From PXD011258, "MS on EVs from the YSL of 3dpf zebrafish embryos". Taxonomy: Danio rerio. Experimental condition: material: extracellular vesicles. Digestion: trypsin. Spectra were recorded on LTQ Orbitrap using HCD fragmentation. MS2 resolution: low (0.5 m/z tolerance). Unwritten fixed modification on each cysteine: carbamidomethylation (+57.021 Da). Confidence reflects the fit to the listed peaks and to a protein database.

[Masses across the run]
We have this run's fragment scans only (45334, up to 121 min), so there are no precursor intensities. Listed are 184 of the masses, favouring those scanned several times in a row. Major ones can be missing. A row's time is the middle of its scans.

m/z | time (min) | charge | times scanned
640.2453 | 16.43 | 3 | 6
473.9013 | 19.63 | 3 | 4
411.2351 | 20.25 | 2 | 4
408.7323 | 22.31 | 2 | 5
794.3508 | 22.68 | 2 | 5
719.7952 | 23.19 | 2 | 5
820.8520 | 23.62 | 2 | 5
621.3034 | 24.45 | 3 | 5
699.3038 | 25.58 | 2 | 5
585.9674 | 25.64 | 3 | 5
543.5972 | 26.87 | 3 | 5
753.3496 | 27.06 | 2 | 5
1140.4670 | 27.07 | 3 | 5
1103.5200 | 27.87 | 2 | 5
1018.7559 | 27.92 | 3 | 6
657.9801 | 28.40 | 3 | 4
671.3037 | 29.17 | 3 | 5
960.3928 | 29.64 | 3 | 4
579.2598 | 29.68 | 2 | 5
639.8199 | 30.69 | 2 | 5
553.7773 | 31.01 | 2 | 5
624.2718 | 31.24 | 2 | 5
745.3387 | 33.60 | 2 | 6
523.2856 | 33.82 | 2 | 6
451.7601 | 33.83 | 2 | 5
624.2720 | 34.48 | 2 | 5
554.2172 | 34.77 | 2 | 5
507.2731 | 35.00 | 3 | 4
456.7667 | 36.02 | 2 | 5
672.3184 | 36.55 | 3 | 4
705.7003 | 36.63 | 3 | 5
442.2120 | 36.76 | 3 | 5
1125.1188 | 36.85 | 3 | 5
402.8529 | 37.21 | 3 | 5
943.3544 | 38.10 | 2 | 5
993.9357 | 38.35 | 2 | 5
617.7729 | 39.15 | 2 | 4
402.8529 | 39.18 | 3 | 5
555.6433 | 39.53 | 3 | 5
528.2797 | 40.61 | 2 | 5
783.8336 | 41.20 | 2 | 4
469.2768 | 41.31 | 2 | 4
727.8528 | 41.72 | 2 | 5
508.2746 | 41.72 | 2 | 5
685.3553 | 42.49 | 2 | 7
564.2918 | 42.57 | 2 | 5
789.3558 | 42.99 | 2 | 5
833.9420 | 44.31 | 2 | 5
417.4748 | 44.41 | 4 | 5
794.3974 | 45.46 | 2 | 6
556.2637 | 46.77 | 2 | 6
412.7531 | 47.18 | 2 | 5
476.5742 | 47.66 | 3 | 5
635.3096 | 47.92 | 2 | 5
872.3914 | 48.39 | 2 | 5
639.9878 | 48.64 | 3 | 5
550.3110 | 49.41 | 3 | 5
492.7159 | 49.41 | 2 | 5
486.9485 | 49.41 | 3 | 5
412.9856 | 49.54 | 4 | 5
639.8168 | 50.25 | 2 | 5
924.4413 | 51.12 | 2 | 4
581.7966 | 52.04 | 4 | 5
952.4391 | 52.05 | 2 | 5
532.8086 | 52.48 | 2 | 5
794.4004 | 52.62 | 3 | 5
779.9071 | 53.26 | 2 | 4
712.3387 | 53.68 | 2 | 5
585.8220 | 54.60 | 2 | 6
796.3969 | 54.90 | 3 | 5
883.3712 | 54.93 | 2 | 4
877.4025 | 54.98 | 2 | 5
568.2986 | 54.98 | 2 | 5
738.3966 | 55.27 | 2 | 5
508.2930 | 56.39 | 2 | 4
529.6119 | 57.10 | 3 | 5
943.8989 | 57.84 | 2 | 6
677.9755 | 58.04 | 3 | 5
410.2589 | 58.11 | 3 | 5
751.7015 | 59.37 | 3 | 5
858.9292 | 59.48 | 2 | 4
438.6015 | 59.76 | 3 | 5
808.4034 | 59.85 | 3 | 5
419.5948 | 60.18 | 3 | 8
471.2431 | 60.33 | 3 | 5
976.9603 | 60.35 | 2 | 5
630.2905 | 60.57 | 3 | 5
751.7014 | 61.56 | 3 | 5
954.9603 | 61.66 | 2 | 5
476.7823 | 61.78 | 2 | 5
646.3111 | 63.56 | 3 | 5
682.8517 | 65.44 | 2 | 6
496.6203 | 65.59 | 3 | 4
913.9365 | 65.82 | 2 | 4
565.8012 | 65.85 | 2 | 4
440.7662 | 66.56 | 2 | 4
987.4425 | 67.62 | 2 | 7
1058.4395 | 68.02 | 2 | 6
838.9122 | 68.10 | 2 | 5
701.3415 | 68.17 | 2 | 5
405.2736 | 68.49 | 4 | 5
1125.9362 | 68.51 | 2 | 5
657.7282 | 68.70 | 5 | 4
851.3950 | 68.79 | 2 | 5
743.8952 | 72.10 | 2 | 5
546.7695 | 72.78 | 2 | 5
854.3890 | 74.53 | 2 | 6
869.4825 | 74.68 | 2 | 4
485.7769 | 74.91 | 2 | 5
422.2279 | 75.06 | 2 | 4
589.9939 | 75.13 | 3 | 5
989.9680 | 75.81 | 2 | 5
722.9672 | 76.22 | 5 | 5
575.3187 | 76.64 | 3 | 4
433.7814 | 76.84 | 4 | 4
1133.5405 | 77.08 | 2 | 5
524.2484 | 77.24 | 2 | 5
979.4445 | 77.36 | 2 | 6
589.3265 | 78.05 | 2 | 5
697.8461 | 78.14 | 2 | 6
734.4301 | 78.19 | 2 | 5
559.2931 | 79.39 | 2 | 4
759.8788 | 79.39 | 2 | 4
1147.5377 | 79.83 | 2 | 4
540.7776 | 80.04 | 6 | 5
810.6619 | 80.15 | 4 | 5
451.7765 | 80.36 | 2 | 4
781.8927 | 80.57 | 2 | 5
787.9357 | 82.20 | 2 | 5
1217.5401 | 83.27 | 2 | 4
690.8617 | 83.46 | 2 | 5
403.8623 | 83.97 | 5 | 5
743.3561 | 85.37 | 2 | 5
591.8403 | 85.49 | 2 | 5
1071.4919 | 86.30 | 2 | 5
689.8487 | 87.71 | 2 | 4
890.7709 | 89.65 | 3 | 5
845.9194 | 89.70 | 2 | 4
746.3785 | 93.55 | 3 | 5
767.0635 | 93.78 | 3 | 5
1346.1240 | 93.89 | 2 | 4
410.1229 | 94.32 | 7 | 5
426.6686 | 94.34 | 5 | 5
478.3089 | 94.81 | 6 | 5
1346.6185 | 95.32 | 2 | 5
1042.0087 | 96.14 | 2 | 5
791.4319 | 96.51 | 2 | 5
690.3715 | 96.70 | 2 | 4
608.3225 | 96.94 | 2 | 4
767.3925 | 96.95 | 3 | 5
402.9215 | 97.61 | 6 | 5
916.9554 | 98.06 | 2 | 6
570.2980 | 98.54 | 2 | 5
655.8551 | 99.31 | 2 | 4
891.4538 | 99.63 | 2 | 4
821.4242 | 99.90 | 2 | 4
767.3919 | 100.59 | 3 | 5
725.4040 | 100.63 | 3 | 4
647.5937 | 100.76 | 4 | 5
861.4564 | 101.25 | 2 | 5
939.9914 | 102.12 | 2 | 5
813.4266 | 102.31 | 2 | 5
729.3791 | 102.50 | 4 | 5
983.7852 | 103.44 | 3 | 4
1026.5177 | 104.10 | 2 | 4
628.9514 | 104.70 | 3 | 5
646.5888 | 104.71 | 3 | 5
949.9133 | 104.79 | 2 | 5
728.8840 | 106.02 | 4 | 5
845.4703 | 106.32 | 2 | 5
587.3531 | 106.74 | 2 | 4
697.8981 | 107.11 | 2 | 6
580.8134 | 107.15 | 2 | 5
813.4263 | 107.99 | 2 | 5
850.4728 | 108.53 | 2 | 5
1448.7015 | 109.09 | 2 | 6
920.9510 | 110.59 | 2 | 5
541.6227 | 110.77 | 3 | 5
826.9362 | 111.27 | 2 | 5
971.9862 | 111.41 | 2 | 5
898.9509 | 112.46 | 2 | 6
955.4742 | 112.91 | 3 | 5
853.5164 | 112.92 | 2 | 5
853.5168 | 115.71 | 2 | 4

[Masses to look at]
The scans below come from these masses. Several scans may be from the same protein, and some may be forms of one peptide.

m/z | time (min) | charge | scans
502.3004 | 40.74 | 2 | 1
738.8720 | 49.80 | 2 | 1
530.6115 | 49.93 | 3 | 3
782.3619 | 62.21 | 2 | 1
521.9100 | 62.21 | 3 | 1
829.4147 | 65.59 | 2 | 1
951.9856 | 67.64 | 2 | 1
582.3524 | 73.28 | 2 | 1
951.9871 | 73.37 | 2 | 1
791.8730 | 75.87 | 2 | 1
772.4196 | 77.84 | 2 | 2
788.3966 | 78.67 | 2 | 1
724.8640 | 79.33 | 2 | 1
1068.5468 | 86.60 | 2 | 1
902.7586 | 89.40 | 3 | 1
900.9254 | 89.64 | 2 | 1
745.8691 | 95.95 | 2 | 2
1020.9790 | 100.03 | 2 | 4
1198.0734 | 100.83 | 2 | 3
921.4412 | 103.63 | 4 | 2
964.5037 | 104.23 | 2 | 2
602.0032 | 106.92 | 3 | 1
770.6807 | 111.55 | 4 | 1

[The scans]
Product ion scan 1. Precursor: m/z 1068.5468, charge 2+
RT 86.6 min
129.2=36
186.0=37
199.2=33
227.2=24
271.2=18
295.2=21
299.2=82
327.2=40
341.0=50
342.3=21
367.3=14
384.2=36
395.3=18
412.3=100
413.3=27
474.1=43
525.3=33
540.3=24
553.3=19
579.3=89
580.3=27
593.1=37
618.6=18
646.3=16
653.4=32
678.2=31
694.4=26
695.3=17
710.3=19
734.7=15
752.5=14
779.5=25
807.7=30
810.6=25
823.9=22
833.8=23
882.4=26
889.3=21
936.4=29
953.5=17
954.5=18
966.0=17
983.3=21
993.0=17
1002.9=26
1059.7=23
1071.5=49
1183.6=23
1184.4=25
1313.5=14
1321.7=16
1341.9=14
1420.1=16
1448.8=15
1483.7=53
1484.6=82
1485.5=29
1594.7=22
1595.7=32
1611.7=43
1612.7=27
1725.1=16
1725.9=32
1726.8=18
Fragment ions: 579.3 y5, 694.4 y6 +D, 882.4 y8 +ST, 983.3 y9 +T, 1183.6 y11 +IS, 1483.7 y14 +GNE, 1611.7 y15 +Q, 227.2 b2 +IL, 341.0 b3 +N, 412.3 b4 +A, 525.3 b5 +L, 653.4 b6 +Q, 710.3 b7 +G, 953.5 b9 +NE, 1594.7 y15-NH3, 1002.9 y19-H2O++, 395.3 b4-NH3, 936.4 b9-NH3, 199.2 a2, 384.2 a4, 1059.7 prec-H2O++, 413.3 b4 M+1, 580.3 y5 M+1, 1612.7 y15 M+1
Sequence: ILNALQGNEISTSTDPTKFS
How sure: firm, 99%
Next best: none close
Source protein: Apolipoprotein Bb, tandem duplicate 1 isoform X1 (apobb.1, A0A8M2B7H0)

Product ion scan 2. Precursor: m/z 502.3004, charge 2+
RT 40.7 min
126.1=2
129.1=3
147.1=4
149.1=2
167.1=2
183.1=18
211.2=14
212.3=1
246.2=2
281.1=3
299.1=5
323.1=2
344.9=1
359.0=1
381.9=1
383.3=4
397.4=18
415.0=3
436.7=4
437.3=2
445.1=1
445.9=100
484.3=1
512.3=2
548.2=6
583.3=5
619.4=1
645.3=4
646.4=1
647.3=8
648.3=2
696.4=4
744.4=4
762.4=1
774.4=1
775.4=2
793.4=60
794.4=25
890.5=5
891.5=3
Fragment ions: 147.1 y1 +K, 246.2 y2 +V, 383.3 y3 +H, 583.3 y5 +AE, 696.4 y6 +L, 793.4 y7 +P, 397.4 y7++, 890.5 y8 +P, 445.9 y8++, 211.2 b2 +IP, 129.1 y1-H2O, 775.4 y7-H2O, 436.7 y8-H2O++, 183.1 a2, 794.4 y7 M+1, 891.5 y8 M+1
Sequence: IPPLAEHVK
How sure: firm, 99%
Next best: none close
Source protein: Apolipoprotein Bb, tandem duplicate 1 isoform X1 (apobb.1, A0A8M2B7H0)

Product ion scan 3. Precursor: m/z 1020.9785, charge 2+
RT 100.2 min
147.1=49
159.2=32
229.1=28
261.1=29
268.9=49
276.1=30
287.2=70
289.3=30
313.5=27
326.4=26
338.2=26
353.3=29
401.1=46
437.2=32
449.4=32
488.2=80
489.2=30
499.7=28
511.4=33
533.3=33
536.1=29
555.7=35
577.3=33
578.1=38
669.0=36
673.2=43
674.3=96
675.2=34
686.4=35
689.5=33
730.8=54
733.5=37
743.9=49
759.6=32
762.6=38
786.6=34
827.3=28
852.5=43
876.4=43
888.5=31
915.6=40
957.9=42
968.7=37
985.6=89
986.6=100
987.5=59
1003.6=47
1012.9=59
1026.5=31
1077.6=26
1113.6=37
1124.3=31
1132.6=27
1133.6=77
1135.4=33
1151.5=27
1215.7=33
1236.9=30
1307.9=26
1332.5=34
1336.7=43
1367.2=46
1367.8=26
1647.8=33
Fragment ions: 147.1 y1 +K, 488.2 y4 +NNI, 674.3 y5 +W, 888.5 y7 +TL, 985.6 y8 +P, 1132.6 y9 +F, 287.2 b3 +GND, 1367.8 b12, 159.2 imm W, 489.2 y4 M+1
Sequence: GNDIM(+15.99)QSM(+15.99)FPTLWNNIK
How sure: firm, 99%
Next best: none close
Source protein: Apolipoprotein Bb, tandem duplicate 1 isoform X1 (apobb.1, A0A8M2B7H0)

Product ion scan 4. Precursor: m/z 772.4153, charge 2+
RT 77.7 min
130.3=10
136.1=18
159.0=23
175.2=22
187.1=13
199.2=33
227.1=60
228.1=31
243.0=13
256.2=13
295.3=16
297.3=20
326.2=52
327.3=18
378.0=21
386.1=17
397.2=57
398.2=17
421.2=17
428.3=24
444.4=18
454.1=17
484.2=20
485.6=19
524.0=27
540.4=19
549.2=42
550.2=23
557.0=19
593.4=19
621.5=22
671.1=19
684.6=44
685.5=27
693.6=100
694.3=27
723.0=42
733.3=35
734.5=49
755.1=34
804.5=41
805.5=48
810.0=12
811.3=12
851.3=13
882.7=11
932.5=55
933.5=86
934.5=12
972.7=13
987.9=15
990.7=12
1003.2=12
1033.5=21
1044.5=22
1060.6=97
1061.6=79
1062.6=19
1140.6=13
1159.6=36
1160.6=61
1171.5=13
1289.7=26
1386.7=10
Fragment ions: 175.2 y1 +R, 421.2 y3 +VF, 549.2 y4 +Q, 733.3 y6 +AI, 804.5 y7 +A, 932.5 y8 +Q, 1060.6 y9 +Q, 1159.6 y10 +V, 693.6 y12++ +PE, 159.0 b2 +AS, 256.2 b3 +P, 484.2 b5 +EV, 811.3 b8 +QQA, 1061.6 y9 M+1
Sequence: ASPEVQQAAIQVFR
How sure: firm, 99%
Next best: none close
Source protein: Apolipoprotein Bb, tandem duplicate 1 isoform X1 (apobb.1, A0A8M2B7H0)

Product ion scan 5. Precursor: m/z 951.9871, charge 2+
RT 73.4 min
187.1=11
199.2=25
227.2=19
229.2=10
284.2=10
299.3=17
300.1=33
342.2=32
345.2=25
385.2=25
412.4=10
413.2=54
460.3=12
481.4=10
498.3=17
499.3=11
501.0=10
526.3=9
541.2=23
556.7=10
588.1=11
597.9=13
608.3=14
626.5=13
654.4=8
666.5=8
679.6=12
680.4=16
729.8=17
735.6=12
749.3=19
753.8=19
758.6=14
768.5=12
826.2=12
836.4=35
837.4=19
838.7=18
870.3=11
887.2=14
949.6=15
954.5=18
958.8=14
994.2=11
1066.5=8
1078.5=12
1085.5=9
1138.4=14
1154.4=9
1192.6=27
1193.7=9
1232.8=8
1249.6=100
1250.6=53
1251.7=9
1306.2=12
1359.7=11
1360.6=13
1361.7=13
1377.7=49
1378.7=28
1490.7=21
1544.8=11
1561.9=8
Fragment ions: 345.2 y3 +PTK, 460.3 y4 +D, 749.3 y7 +TST, 836.4 y8 +S, 949.6 y9 +I, 1078.5 y10 +E, 1192.6 y11 +N, 1249.6 y12 +G, 1377.7 y13 +Q, 1490.7 y14 +L, 1561.9 y15 +A, 227.2 b2 +IL, 342.2 b3 +N(+0.98), 413.2 b4 +A, 526.3 b5 +L, 654.4 b6 +Q, 954.5 b9 +GNE, 1360.6 y13-NH3, 199.2 a2, 385.2 a4, 498.3 a5, 626.5 a6, 837.4 y8 M+1, 1193.7 y11 M+1, 1250.6 y12 M+1, 1361.7 y13-NH3 M+1, 1378.7 y13 M+1
Sequence: ILN(+0.98)ALQGNEISTSTDPTK
How sure: firm, 99%
Next best: none close
Source protein: Apolipoprotein Bb, tandem duplicate 1 isoform X1 (apobb.1, A0A8M2B7H0)

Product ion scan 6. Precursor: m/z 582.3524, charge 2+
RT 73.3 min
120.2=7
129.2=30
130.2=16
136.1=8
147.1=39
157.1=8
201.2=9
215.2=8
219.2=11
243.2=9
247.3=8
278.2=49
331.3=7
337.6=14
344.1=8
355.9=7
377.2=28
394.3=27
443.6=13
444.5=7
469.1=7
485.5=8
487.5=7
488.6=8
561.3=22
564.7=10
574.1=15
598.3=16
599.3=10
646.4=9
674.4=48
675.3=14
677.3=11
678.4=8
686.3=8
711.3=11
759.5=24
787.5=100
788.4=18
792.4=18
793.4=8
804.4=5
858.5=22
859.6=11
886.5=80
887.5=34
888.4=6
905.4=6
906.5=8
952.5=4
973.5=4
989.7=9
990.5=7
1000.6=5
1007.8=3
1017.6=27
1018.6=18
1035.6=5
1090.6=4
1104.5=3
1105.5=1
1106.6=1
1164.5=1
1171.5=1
Fragment ions: 147.1 y1 +K, 278.2 y2 +M, 377.2 y3 +V, 561.3 b5, 674.4 b6 +L, 337.6 b6++, 787.5 b7 +I, 394.3 b7++, 886.5 b8 +V, 1017.6 b9 +M, 1000.6 b9-NH3, 646.4 a6, 759.5 a7, 858.5 a8, 129.2 a1 or y1-H2O, 136.1 imm Y, 675.3 b6 M+1, 788.4 b7 M+1, 887.5 b8 M+1, 1018.6 b9 M+1
Sequence: RVAAYLIVMK
How sure: firm, 99%
Next best: none close
Source protein: Apolipoprotein Bb, tandem duplicate 1 isoform X1 (apobb.1, A0A8M2B7H0)

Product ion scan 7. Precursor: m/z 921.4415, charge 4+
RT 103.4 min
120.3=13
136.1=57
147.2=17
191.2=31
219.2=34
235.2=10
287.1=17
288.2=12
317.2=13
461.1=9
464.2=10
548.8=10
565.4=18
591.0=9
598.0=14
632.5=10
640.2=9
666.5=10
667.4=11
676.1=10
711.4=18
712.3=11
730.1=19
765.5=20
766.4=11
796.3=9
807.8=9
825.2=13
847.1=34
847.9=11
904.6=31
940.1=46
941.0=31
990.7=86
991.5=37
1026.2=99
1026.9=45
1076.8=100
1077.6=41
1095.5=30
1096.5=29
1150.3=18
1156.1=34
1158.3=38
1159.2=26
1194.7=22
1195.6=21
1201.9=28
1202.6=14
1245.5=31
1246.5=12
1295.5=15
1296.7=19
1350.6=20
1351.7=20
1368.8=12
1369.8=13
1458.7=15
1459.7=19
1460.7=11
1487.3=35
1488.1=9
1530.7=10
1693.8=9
Fragment ions: 147.2 y1 +K, 317.2 y3 +GL, 464.2 y4 +F, 565.4 y5 +T, 765.5 y7 +TV, 591.0 y11++, 1295.5 y12 +D, 1458.7 y13 +Y, 730.1 y13++, 847.1 y15++ +YA, 904.6 y16++ +D, 940.1 y17++ +A, 990.7 y18++ +T, 1026.2 y19++ +A, 1076.8 y20++ +T, 1158.3 y21++ +Y, 1201.9 y22++ +S, 1245.5 y23++ +S, 219.2 b2 +FA, 461.1 b4 +IE, 711.4 b6 +IH, 1095.5 b10, 598.0 b11++ +V, 1368.8 b13 +SS, 1459.7 b27++, 191.2 a2, 1194.7 b11 or b22++, 120.3 imm F, 136.1 imm Y, 712.3 b6 M+1, 766.4 y7 M+1, 1369.8 b13 M+1
Sequence: FAIEIHPTGEVSSYTATADYAYDGKDDTVTFGLK
How sure: firm, 99%
Next best: none close
Source protein: Apolipoprotein Bb, tandem duplicate 1 isoform X1 (apobb.1, A0A8M2B7H0)

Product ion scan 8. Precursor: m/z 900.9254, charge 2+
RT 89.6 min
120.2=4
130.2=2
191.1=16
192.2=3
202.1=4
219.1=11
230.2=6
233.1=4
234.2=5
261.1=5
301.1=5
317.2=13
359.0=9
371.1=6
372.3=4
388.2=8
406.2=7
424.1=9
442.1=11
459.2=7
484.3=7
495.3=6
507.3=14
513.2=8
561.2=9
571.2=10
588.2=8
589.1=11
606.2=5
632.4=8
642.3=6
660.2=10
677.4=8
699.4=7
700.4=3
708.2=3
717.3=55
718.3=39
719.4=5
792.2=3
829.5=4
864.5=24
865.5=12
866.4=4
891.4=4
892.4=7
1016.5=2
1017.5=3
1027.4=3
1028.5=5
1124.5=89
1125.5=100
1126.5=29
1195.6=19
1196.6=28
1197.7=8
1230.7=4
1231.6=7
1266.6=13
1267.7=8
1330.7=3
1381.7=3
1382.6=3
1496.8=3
Fragment ions: 234.2 y2 +SK, 406.2 y4 +GD, 507.3 y5 +T, 717.3 y7 +PL, 864.5 y8 +F, 1027.4 y9 +Y, 1124.5 y10 +P, 1195.6 y11 +A, 1266.6 y12 +A, 1381.7 y13 +D, 219.1 b2 +AF, 606.2 b6, 677.4 b7 +A, 388.2 y4-H2O, 699.4 y7-H2O, 202.1 b2-NH3, 588.2 b6-H2O, 589.1 b6-NH3, 660.2 b7-NH3, 191.1 a2, 120.2 imm F, 700.4 y7-H2O M+1, 1267.7 y12 M+1, 1382.6 y13 M+1
Sequence: AFSNDAAPYFPLTGDSK
How sure: firm, 99%
Next best: none close
Source protein: Apolipoprotein Bb, tandem duplicate 1 isoform X1 (apobb.1, A0A8M2B7H0)

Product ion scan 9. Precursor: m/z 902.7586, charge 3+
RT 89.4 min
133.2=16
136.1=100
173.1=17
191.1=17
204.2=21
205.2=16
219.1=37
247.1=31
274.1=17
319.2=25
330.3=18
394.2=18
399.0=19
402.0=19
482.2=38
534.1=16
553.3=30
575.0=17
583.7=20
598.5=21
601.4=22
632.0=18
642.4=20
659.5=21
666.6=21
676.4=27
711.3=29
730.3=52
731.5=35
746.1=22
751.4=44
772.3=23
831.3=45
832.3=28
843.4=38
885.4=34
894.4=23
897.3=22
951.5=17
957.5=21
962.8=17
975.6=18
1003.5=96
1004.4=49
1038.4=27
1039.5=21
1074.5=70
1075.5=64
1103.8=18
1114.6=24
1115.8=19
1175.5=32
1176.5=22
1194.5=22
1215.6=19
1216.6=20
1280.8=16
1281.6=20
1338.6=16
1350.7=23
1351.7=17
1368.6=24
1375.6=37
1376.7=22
Compared with scan 7, the neutral mass is about 976.48 Da lighter. The peaks in common include that scan's b2, b6 and b13. Moved by the same mass: that scan's y12 to 319.2 (y3 here), y13 to 482.2 (y4 here).
Fragment ions: 204.2 y2 +GK, 319.2 y3 +D, 482.2 y4 +Y, 553.3 y5 +A, 831.3 y7 +DY, 1003.5 y9 +TA, 1074.5 y10 +A, 1175.5 y11 +T, 1338.6 y12 +Y, 219.1 b2 +FA, 711.3 b6, 1281.6 b12, 1368.6 b13 +S, 1280.8 b24++, 1114.6 y21-H2O++, 843.4 b16-H2O++, 191.1 a2, 1194.5 b11 or b22++, 136.1 imm Y, 832.3 y7 M+1, 1004.4 y9 M+1, 1176.5 y11 M+1
Sequence: FAIEIHPTGEVSSYTATADYAYDGK
How sure: firm, 99%
Next best: none close
Source protein: Apolipoprotein Bb, tandem duplicate 1 isoform X1 (apobb.1, A0A8M2B7H0)

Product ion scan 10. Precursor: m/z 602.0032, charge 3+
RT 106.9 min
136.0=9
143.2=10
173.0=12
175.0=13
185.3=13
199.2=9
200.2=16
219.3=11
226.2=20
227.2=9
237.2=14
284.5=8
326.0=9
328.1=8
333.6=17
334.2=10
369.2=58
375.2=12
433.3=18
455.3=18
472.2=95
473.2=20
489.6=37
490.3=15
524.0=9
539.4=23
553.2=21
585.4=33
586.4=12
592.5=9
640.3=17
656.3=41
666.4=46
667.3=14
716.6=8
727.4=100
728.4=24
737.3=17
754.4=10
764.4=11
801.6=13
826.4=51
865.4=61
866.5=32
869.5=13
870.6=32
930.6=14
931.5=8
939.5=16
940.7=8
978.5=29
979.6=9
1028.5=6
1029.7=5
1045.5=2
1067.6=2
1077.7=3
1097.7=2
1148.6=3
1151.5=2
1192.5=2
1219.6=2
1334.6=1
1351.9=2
Fragment ions: 375.2 y3 +NNK, 472.2 y4 +P, 585.4 y5 +L, 656.3 y6 +A, 727.4 y7 +A, 826.4 y8 +V, 939.5 y9 +L, 1067.6 y10 +Q, 226.2 b2 +PQ, 553.2 b5 +PTE, 666.4 b6 +L, 737.3 b7 +A, 369.2 b7++, 865.4 b8 +Q, 433.3 b8++, 978.5 b9 +L, 489.6 b9++, 1077.7 b10 +V, 539.4 b10++, 1148.6 b11 +A, 1219.6 b12 +A, 455.3 y4-NH3, 473.2 y4 M+1, 586.4 y5 M+1, 667.3 b6 M+1, 728.4 y7 M+1, 866.5 b8 M+1, 940.7 y9 M+1, 979.6 b9 M+1
Sequence: PQPTELAQLVAALPNNK
How sure: firm, 99%
Next best: none close
Source protein: Apolipoprotein Bb, tandem duplicate 1 isoform X1 (apobb.1, A0A8M2B7H0)

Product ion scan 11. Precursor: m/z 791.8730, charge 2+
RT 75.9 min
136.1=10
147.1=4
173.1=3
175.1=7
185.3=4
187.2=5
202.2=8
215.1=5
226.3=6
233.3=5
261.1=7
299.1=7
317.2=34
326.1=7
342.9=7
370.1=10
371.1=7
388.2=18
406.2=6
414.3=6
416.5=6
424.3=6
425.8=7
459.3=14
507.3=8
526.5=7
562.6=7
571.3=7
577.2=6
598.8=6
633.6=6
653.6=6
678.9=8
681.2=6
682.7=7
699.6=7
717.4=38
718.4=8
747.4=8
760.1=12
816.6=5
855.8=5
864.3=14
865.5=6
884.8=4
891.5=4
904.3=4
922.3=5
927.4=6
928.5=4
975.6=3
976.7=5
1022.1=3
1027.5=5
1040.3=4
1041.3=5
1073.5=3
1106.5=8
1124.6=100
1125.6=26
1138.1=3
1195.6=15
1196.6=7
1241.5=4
Against scan 8, this peptide measures about 218.10 Da lighter. Recurring here: that scan's y4, y5, y7, y8, y9, y10 and y11. Moved by the same mass: that scan's b6 to 388.2 (b4 here), b7 to 459.3 (b5 here).
Fragment ions: 147.1 y1 +K, 406.2 y4 +GDS, 507.3 y5 +T, 717.4 y7 +PL, 864.3 y8 +F, 1027.5 y9 +Y, 1124.6 y10 +P, 1195.6 y11 +A, 202.2 b2 +SN, 317.2 b3 +D, 388.2 b4 +A, 459.3 b5 +A, 1106.5 y10-H2O, 299.1 b3-H2O, 370.1 b4-H2O, 136.1 imm Y, 718.4 y7 M+1, 865.5 y8 M+1, 1125.6 y10 M+1, 1196.6 y11 M+1
Sequence: SNDAAPYFPLTGDSK
How sure: firm, 99%
Next best: none close
Source protein: Apolipoprotein Bb, tandem duplicate 1 isoform X1 (apobb.1, A0A8M2B7H0)

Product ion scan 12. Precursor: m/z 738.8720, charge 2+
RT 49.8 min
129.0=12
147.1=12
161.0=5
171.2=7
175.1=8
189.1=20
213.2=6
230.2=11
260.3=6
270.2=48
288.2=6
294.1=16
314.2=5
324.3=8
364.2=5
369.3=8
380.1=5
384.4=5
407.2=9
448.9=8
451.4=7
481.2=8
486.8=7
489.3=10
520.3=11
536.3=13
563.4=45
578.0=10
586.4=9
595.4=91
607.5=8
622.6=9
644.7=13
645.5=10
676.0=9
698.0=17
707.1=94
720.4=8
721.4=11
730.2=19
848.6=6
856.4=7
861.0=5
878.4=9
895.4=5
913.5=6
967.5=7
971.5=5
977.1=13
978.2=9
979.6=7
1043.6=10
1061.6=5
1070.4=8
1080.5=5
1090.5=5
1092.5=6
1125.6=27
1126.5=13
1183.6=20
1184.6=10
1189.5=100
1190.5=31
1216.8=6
Fragment ions: 147.1 y1 +K, 294.1 y2 +M(+15.99), 407.2 y3 +L, 848.6 y7, 489.3 y8++ +E, 1092.5 y9 +D, 1189.5 y10 +P, 595.4 y10++, 644.7 y11++ +V, 189.1 b2 +TS, 288.2 b3 +V, 971.5 b9, 1070.4 b10 +V, 1183.6 b11 +L, 129.0 y1-H2O, 586.4 y10-H2O++, 171.2 b2-H2O, 270.2 b3-H2O, 161.0 a2, 1184.6 b11 M+1, 1190.5 y10 M+1
Sequence: TSVPDEGREVLM(+15.99)K
How sure: firm, 99%
Next best: none close
Source protein: Apolipoprotein Bb, tandem duplicate 1 isoform X1 (apobb.1, A0A8M2B7H0)

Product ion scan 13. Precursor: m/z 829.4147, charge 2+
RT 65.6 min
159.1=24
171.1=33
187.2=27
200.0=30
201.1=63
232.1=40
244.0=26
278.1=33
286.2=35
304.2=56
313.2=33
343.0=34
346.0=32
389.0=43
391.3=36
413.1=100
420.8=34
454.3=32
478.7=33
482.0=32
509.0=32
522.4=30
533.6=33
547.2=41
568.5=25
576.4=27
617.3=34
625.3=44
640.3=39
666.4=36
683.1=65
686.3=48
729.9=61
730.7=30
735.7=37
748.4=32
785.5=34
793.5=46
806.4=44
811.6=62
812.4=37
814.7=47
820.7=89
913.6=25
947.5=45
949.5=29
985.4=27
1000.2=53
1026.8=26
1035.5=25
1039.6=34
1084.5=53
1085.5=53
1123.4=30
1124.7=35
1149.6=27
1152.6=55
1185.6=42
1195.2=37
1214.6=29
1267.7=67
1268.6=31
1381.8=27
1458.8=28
Fragment ions: 278.1 y2 +MK, 391.3 y3 +L, 947.5 y8, 1084.5 y9 +H, 1185.6 y10 +T, 686.3 y12++ +DA, 1458.8 y13 +S, 729.9 y13++, 200.0 b2 +AQ, 1039.6 b10, 1152.6 b11 +I, 820.7 prec-H2O++
Sequence: AQSDATHSIQIDLMK
How sure: firm, 99%
Next best: none close
Source protein: Apolipoprotein Bb, tandem duplicate 1 isoform X1 (apobb.1, A0A8M2B7H0)

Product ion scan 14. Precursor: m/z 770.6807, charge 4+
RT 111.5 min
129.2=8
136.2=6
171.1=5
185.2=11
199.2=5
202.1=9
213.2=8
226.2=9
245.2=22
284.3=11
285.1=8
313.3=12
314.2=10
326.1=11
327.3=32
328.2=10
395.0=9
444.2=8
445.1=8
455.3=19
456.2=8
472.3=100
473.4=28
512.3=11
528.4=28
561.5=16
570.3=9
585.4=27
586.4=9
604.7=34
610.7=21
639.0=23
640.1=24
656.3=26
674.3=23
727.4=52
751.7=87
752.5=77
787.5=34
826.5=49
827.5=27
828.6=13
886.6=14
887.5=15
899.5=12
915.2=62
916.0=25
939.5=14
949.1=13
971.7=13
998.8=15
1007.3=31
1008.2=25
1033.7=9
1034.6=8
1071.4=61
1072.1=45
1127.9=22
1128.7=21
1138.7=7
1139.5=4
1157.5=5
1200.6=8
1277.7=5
Compared with scan 10, the neutral mass is about 1275.71 Da heavier. Recurring here: that scan's y4, y5, y6, y7, y8 and y9. Shifted by that mass, divided by the ion's charge: that scan's b7++ to 1007.3 (b18++ here), b8++ to 1071.4 (b19++ here), b9++ to 1127.9 (b20++ here).
Fragment ions: 472.3 y4, 585.4 y5 +L, 656.3 y6 +A, 727.4 y7 +A, 826.5 y8 +V, 939.5 y9 +L, 1138.7 y11 +AQ, 327.3 b3 +RVA, 674.3 b6 +AYL, 787.5 b7 +I, 886.6 b8 +V, 444.2 b8++, 1033.7 b9 +M(+15.99), 639.0 b11++ +KD, 751.7 b13++ +PQ, 915.2 b16++ +PTE, 610.7 b16+++, 971.7 b17++ +L, 1007.3 b18++ +A, 1071.4 b19++ +Q, 1127.9 b20++ +L, 455.3 y4-NH3, 136.2 imm Y, 456.2 y4-NH3 M+1, 473.4 y4 M+1, 586.4 y5 M+1, 827.5 y8 M+1, 1139.5 y11 M+1
Sequence: RVAAYLIVM(+15.99)KDPQPTELAQLVAALPNNK
How sure: firm, 99%
Next best: none close
Source protein: Apolipoprotein Bb, tandem duplicate 1 isoform X1 (apobb.1, A0A8M2B7H0)

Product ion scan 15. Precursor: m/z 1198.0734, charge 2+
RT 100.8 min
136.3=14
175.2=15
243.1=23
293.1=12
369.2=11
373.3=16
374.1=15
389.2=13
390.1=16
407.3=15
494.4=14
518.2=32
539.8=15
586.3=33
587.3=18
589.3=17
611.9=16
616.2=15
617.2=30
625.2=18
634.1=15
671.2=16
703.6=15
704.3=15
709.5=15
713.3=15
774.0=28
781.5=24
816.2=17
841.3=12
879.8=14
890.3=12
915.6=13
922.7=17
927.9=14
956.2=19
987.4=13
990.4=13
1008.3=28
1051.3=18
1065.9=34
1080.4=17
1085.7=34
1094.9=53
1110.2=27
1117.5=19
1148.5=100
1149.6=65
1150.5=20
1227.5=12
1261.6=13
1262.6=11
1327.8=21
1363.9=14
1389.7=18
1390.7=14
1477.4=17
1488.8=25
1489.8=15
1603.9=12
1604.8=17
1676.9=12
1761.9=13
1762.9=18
Fragment ions: 175.2 y1 +R, 1051.3 y9, 1148.5 y10 +P, 1261.6 y11 +I, 1389.7 y12 +Q, 1488.8 y13 +V, 1603.9 y14 +D, 1761.9 y16 +SA, 243.1 b2 +QN, 634.1 b5 +YEV, 389.2 b3-NH3, 518.2 b4-NH3, 616.2 b5-H2O, 617.2 b5-NH3, 704.3 b6-NH3, 890.3 b8-NH3, 1117.5 b10-NH3, 1149.6 y10 M+1, 1262.6 y11 M+1, 1390.7 y12 M+1, 1489.8 y13 M+1, 1762.9 y16 M+1
Sequence: QNYEVSADVQIPDYDLEAGIR
How sure: good, 90%
Next best: none close
Source protein: Apolipoprotein Bb, tandem duplicate 1 isoform X1 (apobb.1, A0A8M2B7H0)

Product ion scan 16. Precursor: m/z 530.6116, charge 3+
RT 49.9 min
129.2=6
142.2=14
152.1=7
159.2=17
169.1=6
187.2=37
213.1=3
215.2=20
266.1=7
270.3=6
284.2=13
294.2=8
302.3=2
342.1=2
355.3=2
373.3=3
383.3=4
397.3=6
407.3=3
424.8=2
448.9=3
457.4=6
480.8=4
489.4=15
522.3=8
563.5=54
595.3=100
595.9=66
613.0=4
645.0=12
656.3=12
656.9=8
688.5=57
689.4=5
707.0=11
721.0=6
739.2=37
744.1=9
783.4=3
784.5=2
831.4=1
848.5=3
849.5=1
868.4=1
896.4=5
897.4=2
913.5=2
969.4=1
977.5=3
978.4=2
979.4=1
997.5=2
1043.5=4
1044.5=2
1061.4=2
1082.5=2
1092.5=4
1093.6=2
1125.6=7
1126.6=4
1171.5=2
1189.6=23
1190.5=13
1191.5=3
Relative to scan 12, the neutral mass is about 113.08 Da heavier. Recurring here: that scan's y2, y3, y7, y8++, y9, y10, y10++ and y11++.
Fragment ions: 294.2 y2 +M(+15.99)K, 407.3 y3 +L, 848.5 y7, 424.8 y7++, 977.5 y8 +E, 489.4 y8++, 1092.5 y9 +D, 1189.6 y10 +P, 595.3 y10++, 397.3 y10+++, 645.0 y11++ +V, 688.5 y12++ +S, 739.2 y13++ +T, 215.2 b2 +LT, 129.2 y1-H2O, 284.2 b3-H2O, 383.3 b4-H2O, 187.2 a2, 373.3 a4, 849.5 y7 M+1, 978.4 y8 M+1, 1093.6 y9 M+1, 1190.5 y10 M+1
Sequence: LTSVPDEGREVLM(+15.99)K
How sure: firm, 99%
Next best: none close
Source protein: Apolipoprotein Bb, tandem duplicate 1 isoform X1 (apobb.1, A0A8M2B7H0)

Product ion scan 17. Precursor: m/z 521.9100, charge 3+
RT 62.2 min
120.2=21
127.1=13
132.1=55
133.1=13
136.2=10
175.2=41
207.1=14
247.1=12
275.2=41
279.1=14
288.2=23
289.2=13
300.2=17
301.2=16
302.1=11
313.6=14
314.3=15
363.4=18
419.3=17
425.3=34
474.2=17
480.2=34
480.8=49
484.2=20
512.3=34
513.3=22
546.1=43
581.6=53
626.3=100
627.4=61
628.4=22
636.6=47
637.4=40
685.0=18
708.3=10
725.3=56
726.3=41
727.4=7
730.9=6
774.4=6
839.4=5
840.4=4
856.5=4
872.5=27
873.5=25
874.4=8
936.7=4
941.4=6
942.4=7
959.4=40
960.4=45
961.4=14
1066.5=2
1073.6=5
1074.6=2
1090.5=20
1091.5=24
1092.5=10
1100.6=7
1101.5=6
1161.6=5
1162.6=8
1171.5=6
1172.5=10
Fragment ions: 175.2 y1 +R, 288.2 y2 +L, 425.3 y3 +H, 512.3 y4 +S, 626.3 y5 +N, 363.4 y6++ +V, 872.5 y7 +F, 959.4 y8 +S, 480.2 y8++, 1090.5 y9 +M, 546.1 y9++, 1161.6 y10 +A, 581.6 y10++, 484.2 y12+++ +CQ, 275.2 b2 +NC, 474.2 b4 +QA, 839.4 b7 +MSF, 941.4 y8-H2O, 942.4 y8-NH3, 1073.6 y9-NH3, 247.1 a2, 725.3 y12++ or y6, 120.2 imm F, 1074.6 y9-NH3 M+1
Sequence: NCQAMSFVNSHLR
How sure: firm, 99%
Next best: none close
Source protein: Apolipoprotein Bb, tandem duplicate 1 isoform X1 (apobb.1, A0A8M2B7H0)

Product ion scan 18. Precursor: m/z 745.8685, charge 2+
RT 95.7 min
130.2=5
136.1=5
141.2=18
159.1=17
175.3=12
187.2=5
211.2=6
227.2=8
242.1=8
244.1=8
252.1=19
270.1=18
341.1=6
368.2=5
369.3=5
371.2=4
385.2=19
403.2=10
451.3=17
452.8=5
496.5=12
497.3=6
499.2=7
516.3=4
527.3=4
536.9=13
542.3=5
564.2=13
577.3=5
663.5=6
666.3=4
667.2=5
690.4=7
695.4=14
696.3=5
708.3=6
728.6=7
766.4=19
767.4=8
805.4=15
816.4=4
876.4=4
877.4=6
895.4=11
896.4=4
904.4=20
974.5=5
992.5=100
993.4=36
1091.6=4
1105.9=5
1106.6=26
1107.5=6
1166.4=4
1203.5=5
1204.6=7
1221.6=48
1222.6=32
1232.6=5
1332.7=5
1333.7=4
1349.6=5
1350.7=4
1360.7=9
Fragment ions: 175.3 y1 +R, 451.3 y3 +YL, 564.2 y4 +I, 695.4 y5 +M, 766.4 y6 +A, 895.4 y7 +E, 992.5 y8 +P, 1106.6 y9 +N, 1221.6 y10 +D, 1349.6 y11 +Q, 270.1 b2 +(+42.01)-VQ, 385.2 b3 +D, 499.2 b4 +N, 1203.5 b10, 877.4 y7-H2O, 974.5 y8-H2O, 1204.6 y10-NH3, 1332.7 y11-NH3, 666.3 y11-H2O++, 252.1 b2-H2O, 368.2 b3-NH3, 708.3 b6-NH3, 242.1 a2, 136.1 imm Y, 696.3 y5 M+1, 767.4 y6 M+1, 896.4 y7 M+1, 993.4 y8 M+1, 1107.5 y9 M+1, 1222.6 y10 M+1, 1333.7 y11-NH3 M+1, 1350.7 y11 M+1
Sequence: (+42.01)-VQDNPEAMIYLR
How sure: good, 85%
Next best: none close
Source protein: Apolipoprotein Bb, tandem duplicate 1 isoform X1 (apobb.1, A0A8M2B7H0)

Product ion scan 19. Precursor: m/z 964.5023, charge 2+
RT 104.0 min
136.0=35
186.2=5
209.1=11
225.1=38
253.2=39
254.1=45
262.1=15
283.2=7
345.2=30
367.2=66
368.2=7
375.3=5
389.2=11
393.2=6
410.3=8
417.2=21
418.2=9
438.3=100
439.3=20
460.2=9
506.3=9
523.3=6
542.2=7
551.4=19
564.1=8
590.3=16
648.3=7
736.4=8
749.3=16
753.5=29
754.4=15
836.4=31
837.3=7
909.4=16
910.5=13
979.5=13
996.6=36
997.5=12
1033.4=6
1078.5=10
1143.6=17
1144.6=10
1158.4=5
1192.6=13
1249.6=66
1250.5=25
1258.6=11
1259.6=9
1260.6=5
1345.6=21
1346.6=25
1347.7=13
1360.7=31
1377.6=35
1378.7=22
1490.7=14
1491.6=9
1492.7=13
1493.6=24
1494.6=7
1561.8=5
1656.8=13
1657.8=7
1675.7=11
Against scan 5, this peptide measures about 25.03 Da heavier. Recurring here: that scan's y7, y8, y10, y11, y12, y13, y14 and y15. Moved by the same mass: that scan's b3 to 367.2, b4 to 438.3, b5 to 551.4, b9 to 979.5.
Fragment ions: 345.2 y3 +PTK, 460.2 y4 +D, 648.3 y6 +ST, 749.3 y7 +T, 836.4 y8 +S, 1078.5 y10 +EI, 1192.6 y11 +N, 1249.6 y12 +G, 1377.6 y13 +Q, 1490.7 y14 +L, 1561.8 y15 +A, 1675.7 y16 +N, 253.2 b2 +(+26.02)-IL, 367.2 b3 +N, 438.3 b4 +A, 551.4 b5 +L, 736.4 b7 +QG, 979.5 b9 +NE, 1360.7 y13-NH3, 225.1 a2, 410.3 a4, 523.3 a5, 368.2 b3 M+1, 439.3 b4 M+1, 837.3 y8 M+1, 1250.5 y12 M+1, 1378.7 y13 M+1, 1491.6 y14 M+1
Sequence: (+26.02)-ILNALQGNEISTSTDPTK
How sure: good, 90%
Next best: none close
Source protein: Apolipoprotein Bb, tandem duplicate 1 isoform X1 (apobb.1, A0A8M2B7H0)

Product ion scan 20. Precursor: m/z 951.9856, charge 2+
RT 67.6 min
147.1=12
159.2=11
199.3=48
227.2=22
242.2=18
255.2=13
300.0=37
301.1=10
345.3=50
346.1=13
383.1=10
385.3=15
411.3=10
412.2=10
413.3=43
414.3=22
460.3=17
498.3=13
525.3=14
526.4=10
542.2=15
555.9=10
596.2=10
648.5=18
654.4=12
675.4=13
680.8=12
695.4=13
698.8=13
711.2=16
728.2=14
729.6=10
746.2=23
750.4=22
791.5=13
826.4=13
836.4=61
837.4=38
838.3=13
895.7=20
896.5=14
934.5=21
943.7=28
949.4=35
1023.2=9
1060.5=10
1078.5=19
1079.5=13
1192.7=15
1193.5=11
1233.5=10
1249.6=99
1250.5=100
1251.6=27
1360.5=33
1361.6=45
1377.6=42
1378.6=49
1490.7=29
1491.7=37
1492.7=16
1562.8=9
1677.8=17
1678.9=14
The same precursor as scan 5, but 6 min earlier. A modification may sit on another residue here, which would move the fragments between the two sites. Shared peaks include that scan's b2, y3, y4, y8, y9 and y10.
Fragment ions: 147.1 y1 +K, 345.3 y3 +PT, 460.3 y4 +D, 836.4 y8, 949.4 y9 +I, 1078.5 y10 +E, 1193.5 y11 +N(+0.98), 1250.5 y12 +G, 1378.6 y13 +Q, 1491.7 y14 +L, 1562.8 y15 +A, 895.7 y17++ +LN, 227.2 b2 +IL, 412.2 b4 +NA, 525.3 b5 +L, 1060.5 y10-H2O, 1233.5 y12-NH3, 1361.6 y13-NH3, 680.8 y13-H2O++, 199.3 a2, 837.4 y8 M+1, 1079.5 y10 M+1, 1251.6 y12 M+1, 1492.7 y14 M+1
Sequence: ILNALQGN(+0.98)EISTSTDPTK
How sure: tentative, 55%
Next best: ILNALQ(+0.98)GNEISTSTDPTK [speculative, 30%]; ILN(+0.98)ALQGNEISTSTDPTK [speculative, 15%]
Source protein: Apolipoprotein Bb, tandem duplicate 1 isoform X1 (apobb.1, A0A8M2B7H0)

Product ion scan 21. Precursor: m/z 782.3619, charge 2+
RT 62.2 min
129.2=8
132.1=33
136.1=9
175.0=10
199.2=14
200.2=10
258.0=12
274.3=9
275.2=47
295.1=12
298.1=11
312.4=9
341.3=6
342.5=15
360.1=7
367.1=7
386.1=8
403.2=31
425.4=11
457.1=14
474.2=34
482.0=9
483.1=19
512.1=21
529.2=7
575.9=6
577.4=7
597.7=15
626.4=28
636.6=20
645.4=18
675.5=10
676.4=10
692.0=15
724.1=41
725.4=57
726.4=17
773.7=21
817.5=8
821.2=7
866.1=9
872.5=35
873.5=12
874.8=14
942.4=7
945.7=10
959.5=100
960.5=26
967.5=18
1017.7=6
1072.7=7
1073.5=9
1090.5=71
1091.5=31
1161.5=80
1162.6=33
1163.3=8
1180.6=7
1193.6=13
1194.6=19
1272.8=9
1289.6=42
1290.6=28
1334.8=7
Same neutral mass as scan 17, in a different charge state and at about the same time. The peaks in common include scan 17's b4, y1, y3, y5, y7, y8, y9 and y10.
Fragment ions: 175.0 y1 +R, 425.4 y3 +HL, 626.4 y5 +NS, 725.4 y6 +V, 872.5 y7 +F, 959.5 y8 +S, 1090.5 y9 +M, 1161.5 y10 +A, 1289.6 y11 +Q, 645.4 y11++, 275.2 b2 +NC, 403.2 b3 +Q, 474.2 b4 +A, 942.4 y8-NH3, 1073.5 y9-NH3, 258.0 b2-NH3, 386.1 b3-NH3, 457.1 b4-NH3, 821.2 b7-H2O, 577.4 a5, 726.4 y6 M+1, 873.5 y7 M+1, 960.5 y8 M+1, 1091.5 y9 M+1, 1162.6 y10 M+1, 1290.6 y11 M+1
Sequence: NCQAMSFVNSHLR
How sure: firm, 99%
Next best: none close
Source protein: Apolipoprotein Bb, tandem duplicate 1 isoform X1 (apobb.1, A0A8M2B7H0)

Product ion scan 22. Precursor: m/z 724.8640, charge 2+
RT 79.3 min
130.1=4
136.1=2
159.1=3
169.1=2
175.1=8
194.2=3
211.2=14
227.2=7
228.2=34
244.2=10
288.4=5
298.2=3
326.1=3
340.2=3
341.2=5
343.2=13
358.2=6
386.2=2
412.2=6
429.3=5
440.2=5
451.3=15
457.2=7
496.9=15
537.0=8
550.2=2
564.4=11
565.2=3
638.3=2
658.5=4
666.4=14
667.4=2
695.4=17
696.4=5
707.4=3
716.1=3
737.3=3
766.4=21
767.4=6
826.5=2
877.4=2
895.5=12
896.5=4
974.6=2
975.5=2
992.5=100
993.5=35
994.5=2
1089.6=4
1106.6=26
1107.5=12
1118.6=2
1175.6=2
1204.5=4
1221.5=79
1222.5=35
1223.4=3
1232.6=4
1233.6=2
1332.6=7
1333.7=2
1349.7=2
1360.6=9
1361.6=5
Relative to scan 18, this peptide measures about 42.01 Da lighter. Recurring here: scan 18's y4, y5, y6, y7, y8, y9, y10 and y11. Moved by the same mass: scan 18's b2 to 228.2, b3 to 343.2, b4 to 457.2.
Fragment ions: 175.1 y1 +R, 288.4 y2 +L, 451.3 y3 +Y, 564.4 y4 +I, 695.4 y5 +M, 766.4 y6 +A, 895.5 y7 +E, 992.5 y8 +P, 496.9 y8++, 1106.6 y9 +N, 1221.5 y10 +D, 1349.7 y11 +Q, 228.2 b2 +VQ, 343.2 b3 +D, 457.2 b4 +N, 877.4 y7-H2O, 974.6 y8-H2O, 975.5 y8-NH3, 1089.6 y9-NH3, 1204.5 y10-NH3, 1332.6 y11-NH3, 666.4 y11-H2O++, 211.2 b2-NH3, 326.1 b3-NH3, 440.2 b4-NH3, 737.3 b7-NH3, 429.3 a4, 136.1 imm Y, 565.2 y4 M+1, 696.4 y5 M+1, 767.4 y6 M+1, 896.5 y7 M+1, 993.5 y8 M+1, 1107.5 y9 M+1, 1222.5 y10 M+1, 1333.7 y11-NH3 M+1
Sequence: VQDNPEAMIYLR
How sure: firm, 99%
Next best: none close
Source protein: Apolipoprotein Bb, tandem duplicate 1 isoform X1 (apobb.1, A0A8M2B7H0)

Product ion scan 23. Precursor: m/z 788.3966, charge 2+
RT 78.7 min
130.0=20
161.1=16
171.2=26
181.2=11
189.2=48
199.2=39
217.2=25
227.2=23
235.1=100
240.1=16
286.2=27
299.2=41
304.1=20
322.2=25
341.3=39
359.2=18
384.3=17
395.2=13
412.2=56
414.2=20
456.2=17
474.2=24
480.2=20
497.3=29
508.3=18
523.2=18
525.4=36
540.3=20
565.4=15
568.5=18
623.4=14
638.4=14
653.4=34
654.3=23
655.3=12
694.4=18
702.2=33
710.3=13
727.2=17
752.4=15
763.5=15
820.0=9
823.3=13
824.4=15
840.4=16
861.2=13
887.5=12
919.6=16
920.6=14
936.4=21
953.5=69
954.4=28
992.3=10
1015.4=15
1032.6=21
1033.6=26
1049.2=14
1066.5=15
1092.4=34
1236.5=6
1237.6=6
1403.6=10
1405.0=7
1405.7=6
Compared with scan 1, this peptide measures about 560.30 Da lighter. The peaks in common include scan 1's b2, b3, b4, b5, b6, b7 and b9. Moved by the same mass: that scan's y8 to 322.2 (y3 here), y11 to 623.4 (y6 here).
Fragment ions: 235.1 y2 +TD, 322.2 y3 +S, 623.4 y6 +IST, 752.4 y7 +E, 227.2 b2 +IL, 341.3 b3 +N, 412.2 b4 +A, 525.4 b5 +L, 653.4 b6 +Q, 710.3 b7 +G, 824.4 b8 +N, 953.5 b9 +E, 1066.5 b10 +I, 304.1 y3-H2O, 395.2 b4-NH3, 508.3 b5-NH3, 936.4 b9-NH3, 1236.5 b12-H2O, 199.2 a2, 384.3 a4, 954.4 b9 M+1
Sequence: ILNALQGNEISTSTD
How sure: firm, 99%
Next best: none close
Source protein: Apolipoprotein Bb, tandem duplicate 1 isoform X1 (apobb.1, A0A8M2B7H0)

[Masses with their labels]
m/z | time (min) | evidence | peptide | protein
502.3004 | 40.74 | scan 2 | IPPLAEHVK | apobb.1
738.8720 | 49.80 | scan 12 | TSVPDEGREVLM(+15.99)K | apobb.1
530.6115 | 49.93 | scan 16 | LTSVPDEGREVLM(+15.99)K | apobb.1
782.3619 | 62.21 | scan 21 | NCQAMSFVNSHLR | apobb.1
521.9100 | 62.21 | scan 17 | NCQAMSFVNSHLR | apobb.1
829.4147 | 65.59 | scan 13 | AQSDATHSIQIDLMK | apobb.1
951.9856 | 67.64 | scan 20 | ILNALQGN(+0.98)EISTSTDPTK (site uncertain) | apobb.1
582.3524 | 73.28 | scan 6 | RVAAYLIVMK | apobb.1
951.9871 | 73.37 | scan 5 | ILN(+0.98)ALQGNEISTSTDPTK | apobb.1
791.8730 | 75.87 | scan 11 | SNDAAPYFPLTGDSK | apobb.1
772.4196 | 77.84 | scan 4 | ASPEVQQAAIQVFR | apobb.1
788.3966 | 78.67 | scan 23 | ILNALQGNEISTSTD | apobb.1
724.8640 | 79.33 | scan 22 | VQDNPEAMIYLR | apobb.1
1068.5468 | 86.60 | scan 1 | ILNALQGNEISTSTDPTKFS | apobb.1
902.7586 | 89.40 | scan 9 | FAIEIHPTGEVSSYTATADYAYDGK | apobb.1
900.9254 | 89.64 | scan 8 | AFSNDAAPYFPLTGDSK | apobb.1
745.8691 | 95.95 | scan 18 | (+42.01)-VQDNPEAMIYLR | apobb.1
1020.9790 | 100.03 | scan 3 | GNDIM(+15.99)QSM(+15.99)FPTLWNNIK | apobb.1
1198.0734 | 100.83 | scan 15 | QNYEVSADVQIPDYDLEAGIR | apobb.1
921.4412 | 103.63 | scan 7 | FAIEIHPTGEVSSYTATADYAYDGKDDTVTFGLK | apobb.1
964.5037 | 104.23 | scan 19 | (+26.02)-ILNALQGNEISTSTDPTK | apobb.1
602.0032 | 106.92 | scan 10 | PQPTELAQLVAALPNNK | apobb.1
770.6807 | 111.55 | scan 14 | RVAAYLIVM(+15.99)KDPQPTELAQLVAALPNNK | apobb.1

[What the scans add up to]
- Scans 1, 2, 3, 4, 5, 6, 7, 8, 9, 10, 11, 12, 13, 14, 15, 16, 17, 18, 19, 20, 21, 22 and 23: 19 peptides of Apolipoprotein Bb, tandem duplicate 1 isoform X1 (apobb.1, A0A8M2B7H0). These scans cover residues 500-527, 539-579, 596-615, 696-712, 737-748, 922-930, 952-1002, 1019-1039 and 1047-1061 of its 3739 residues.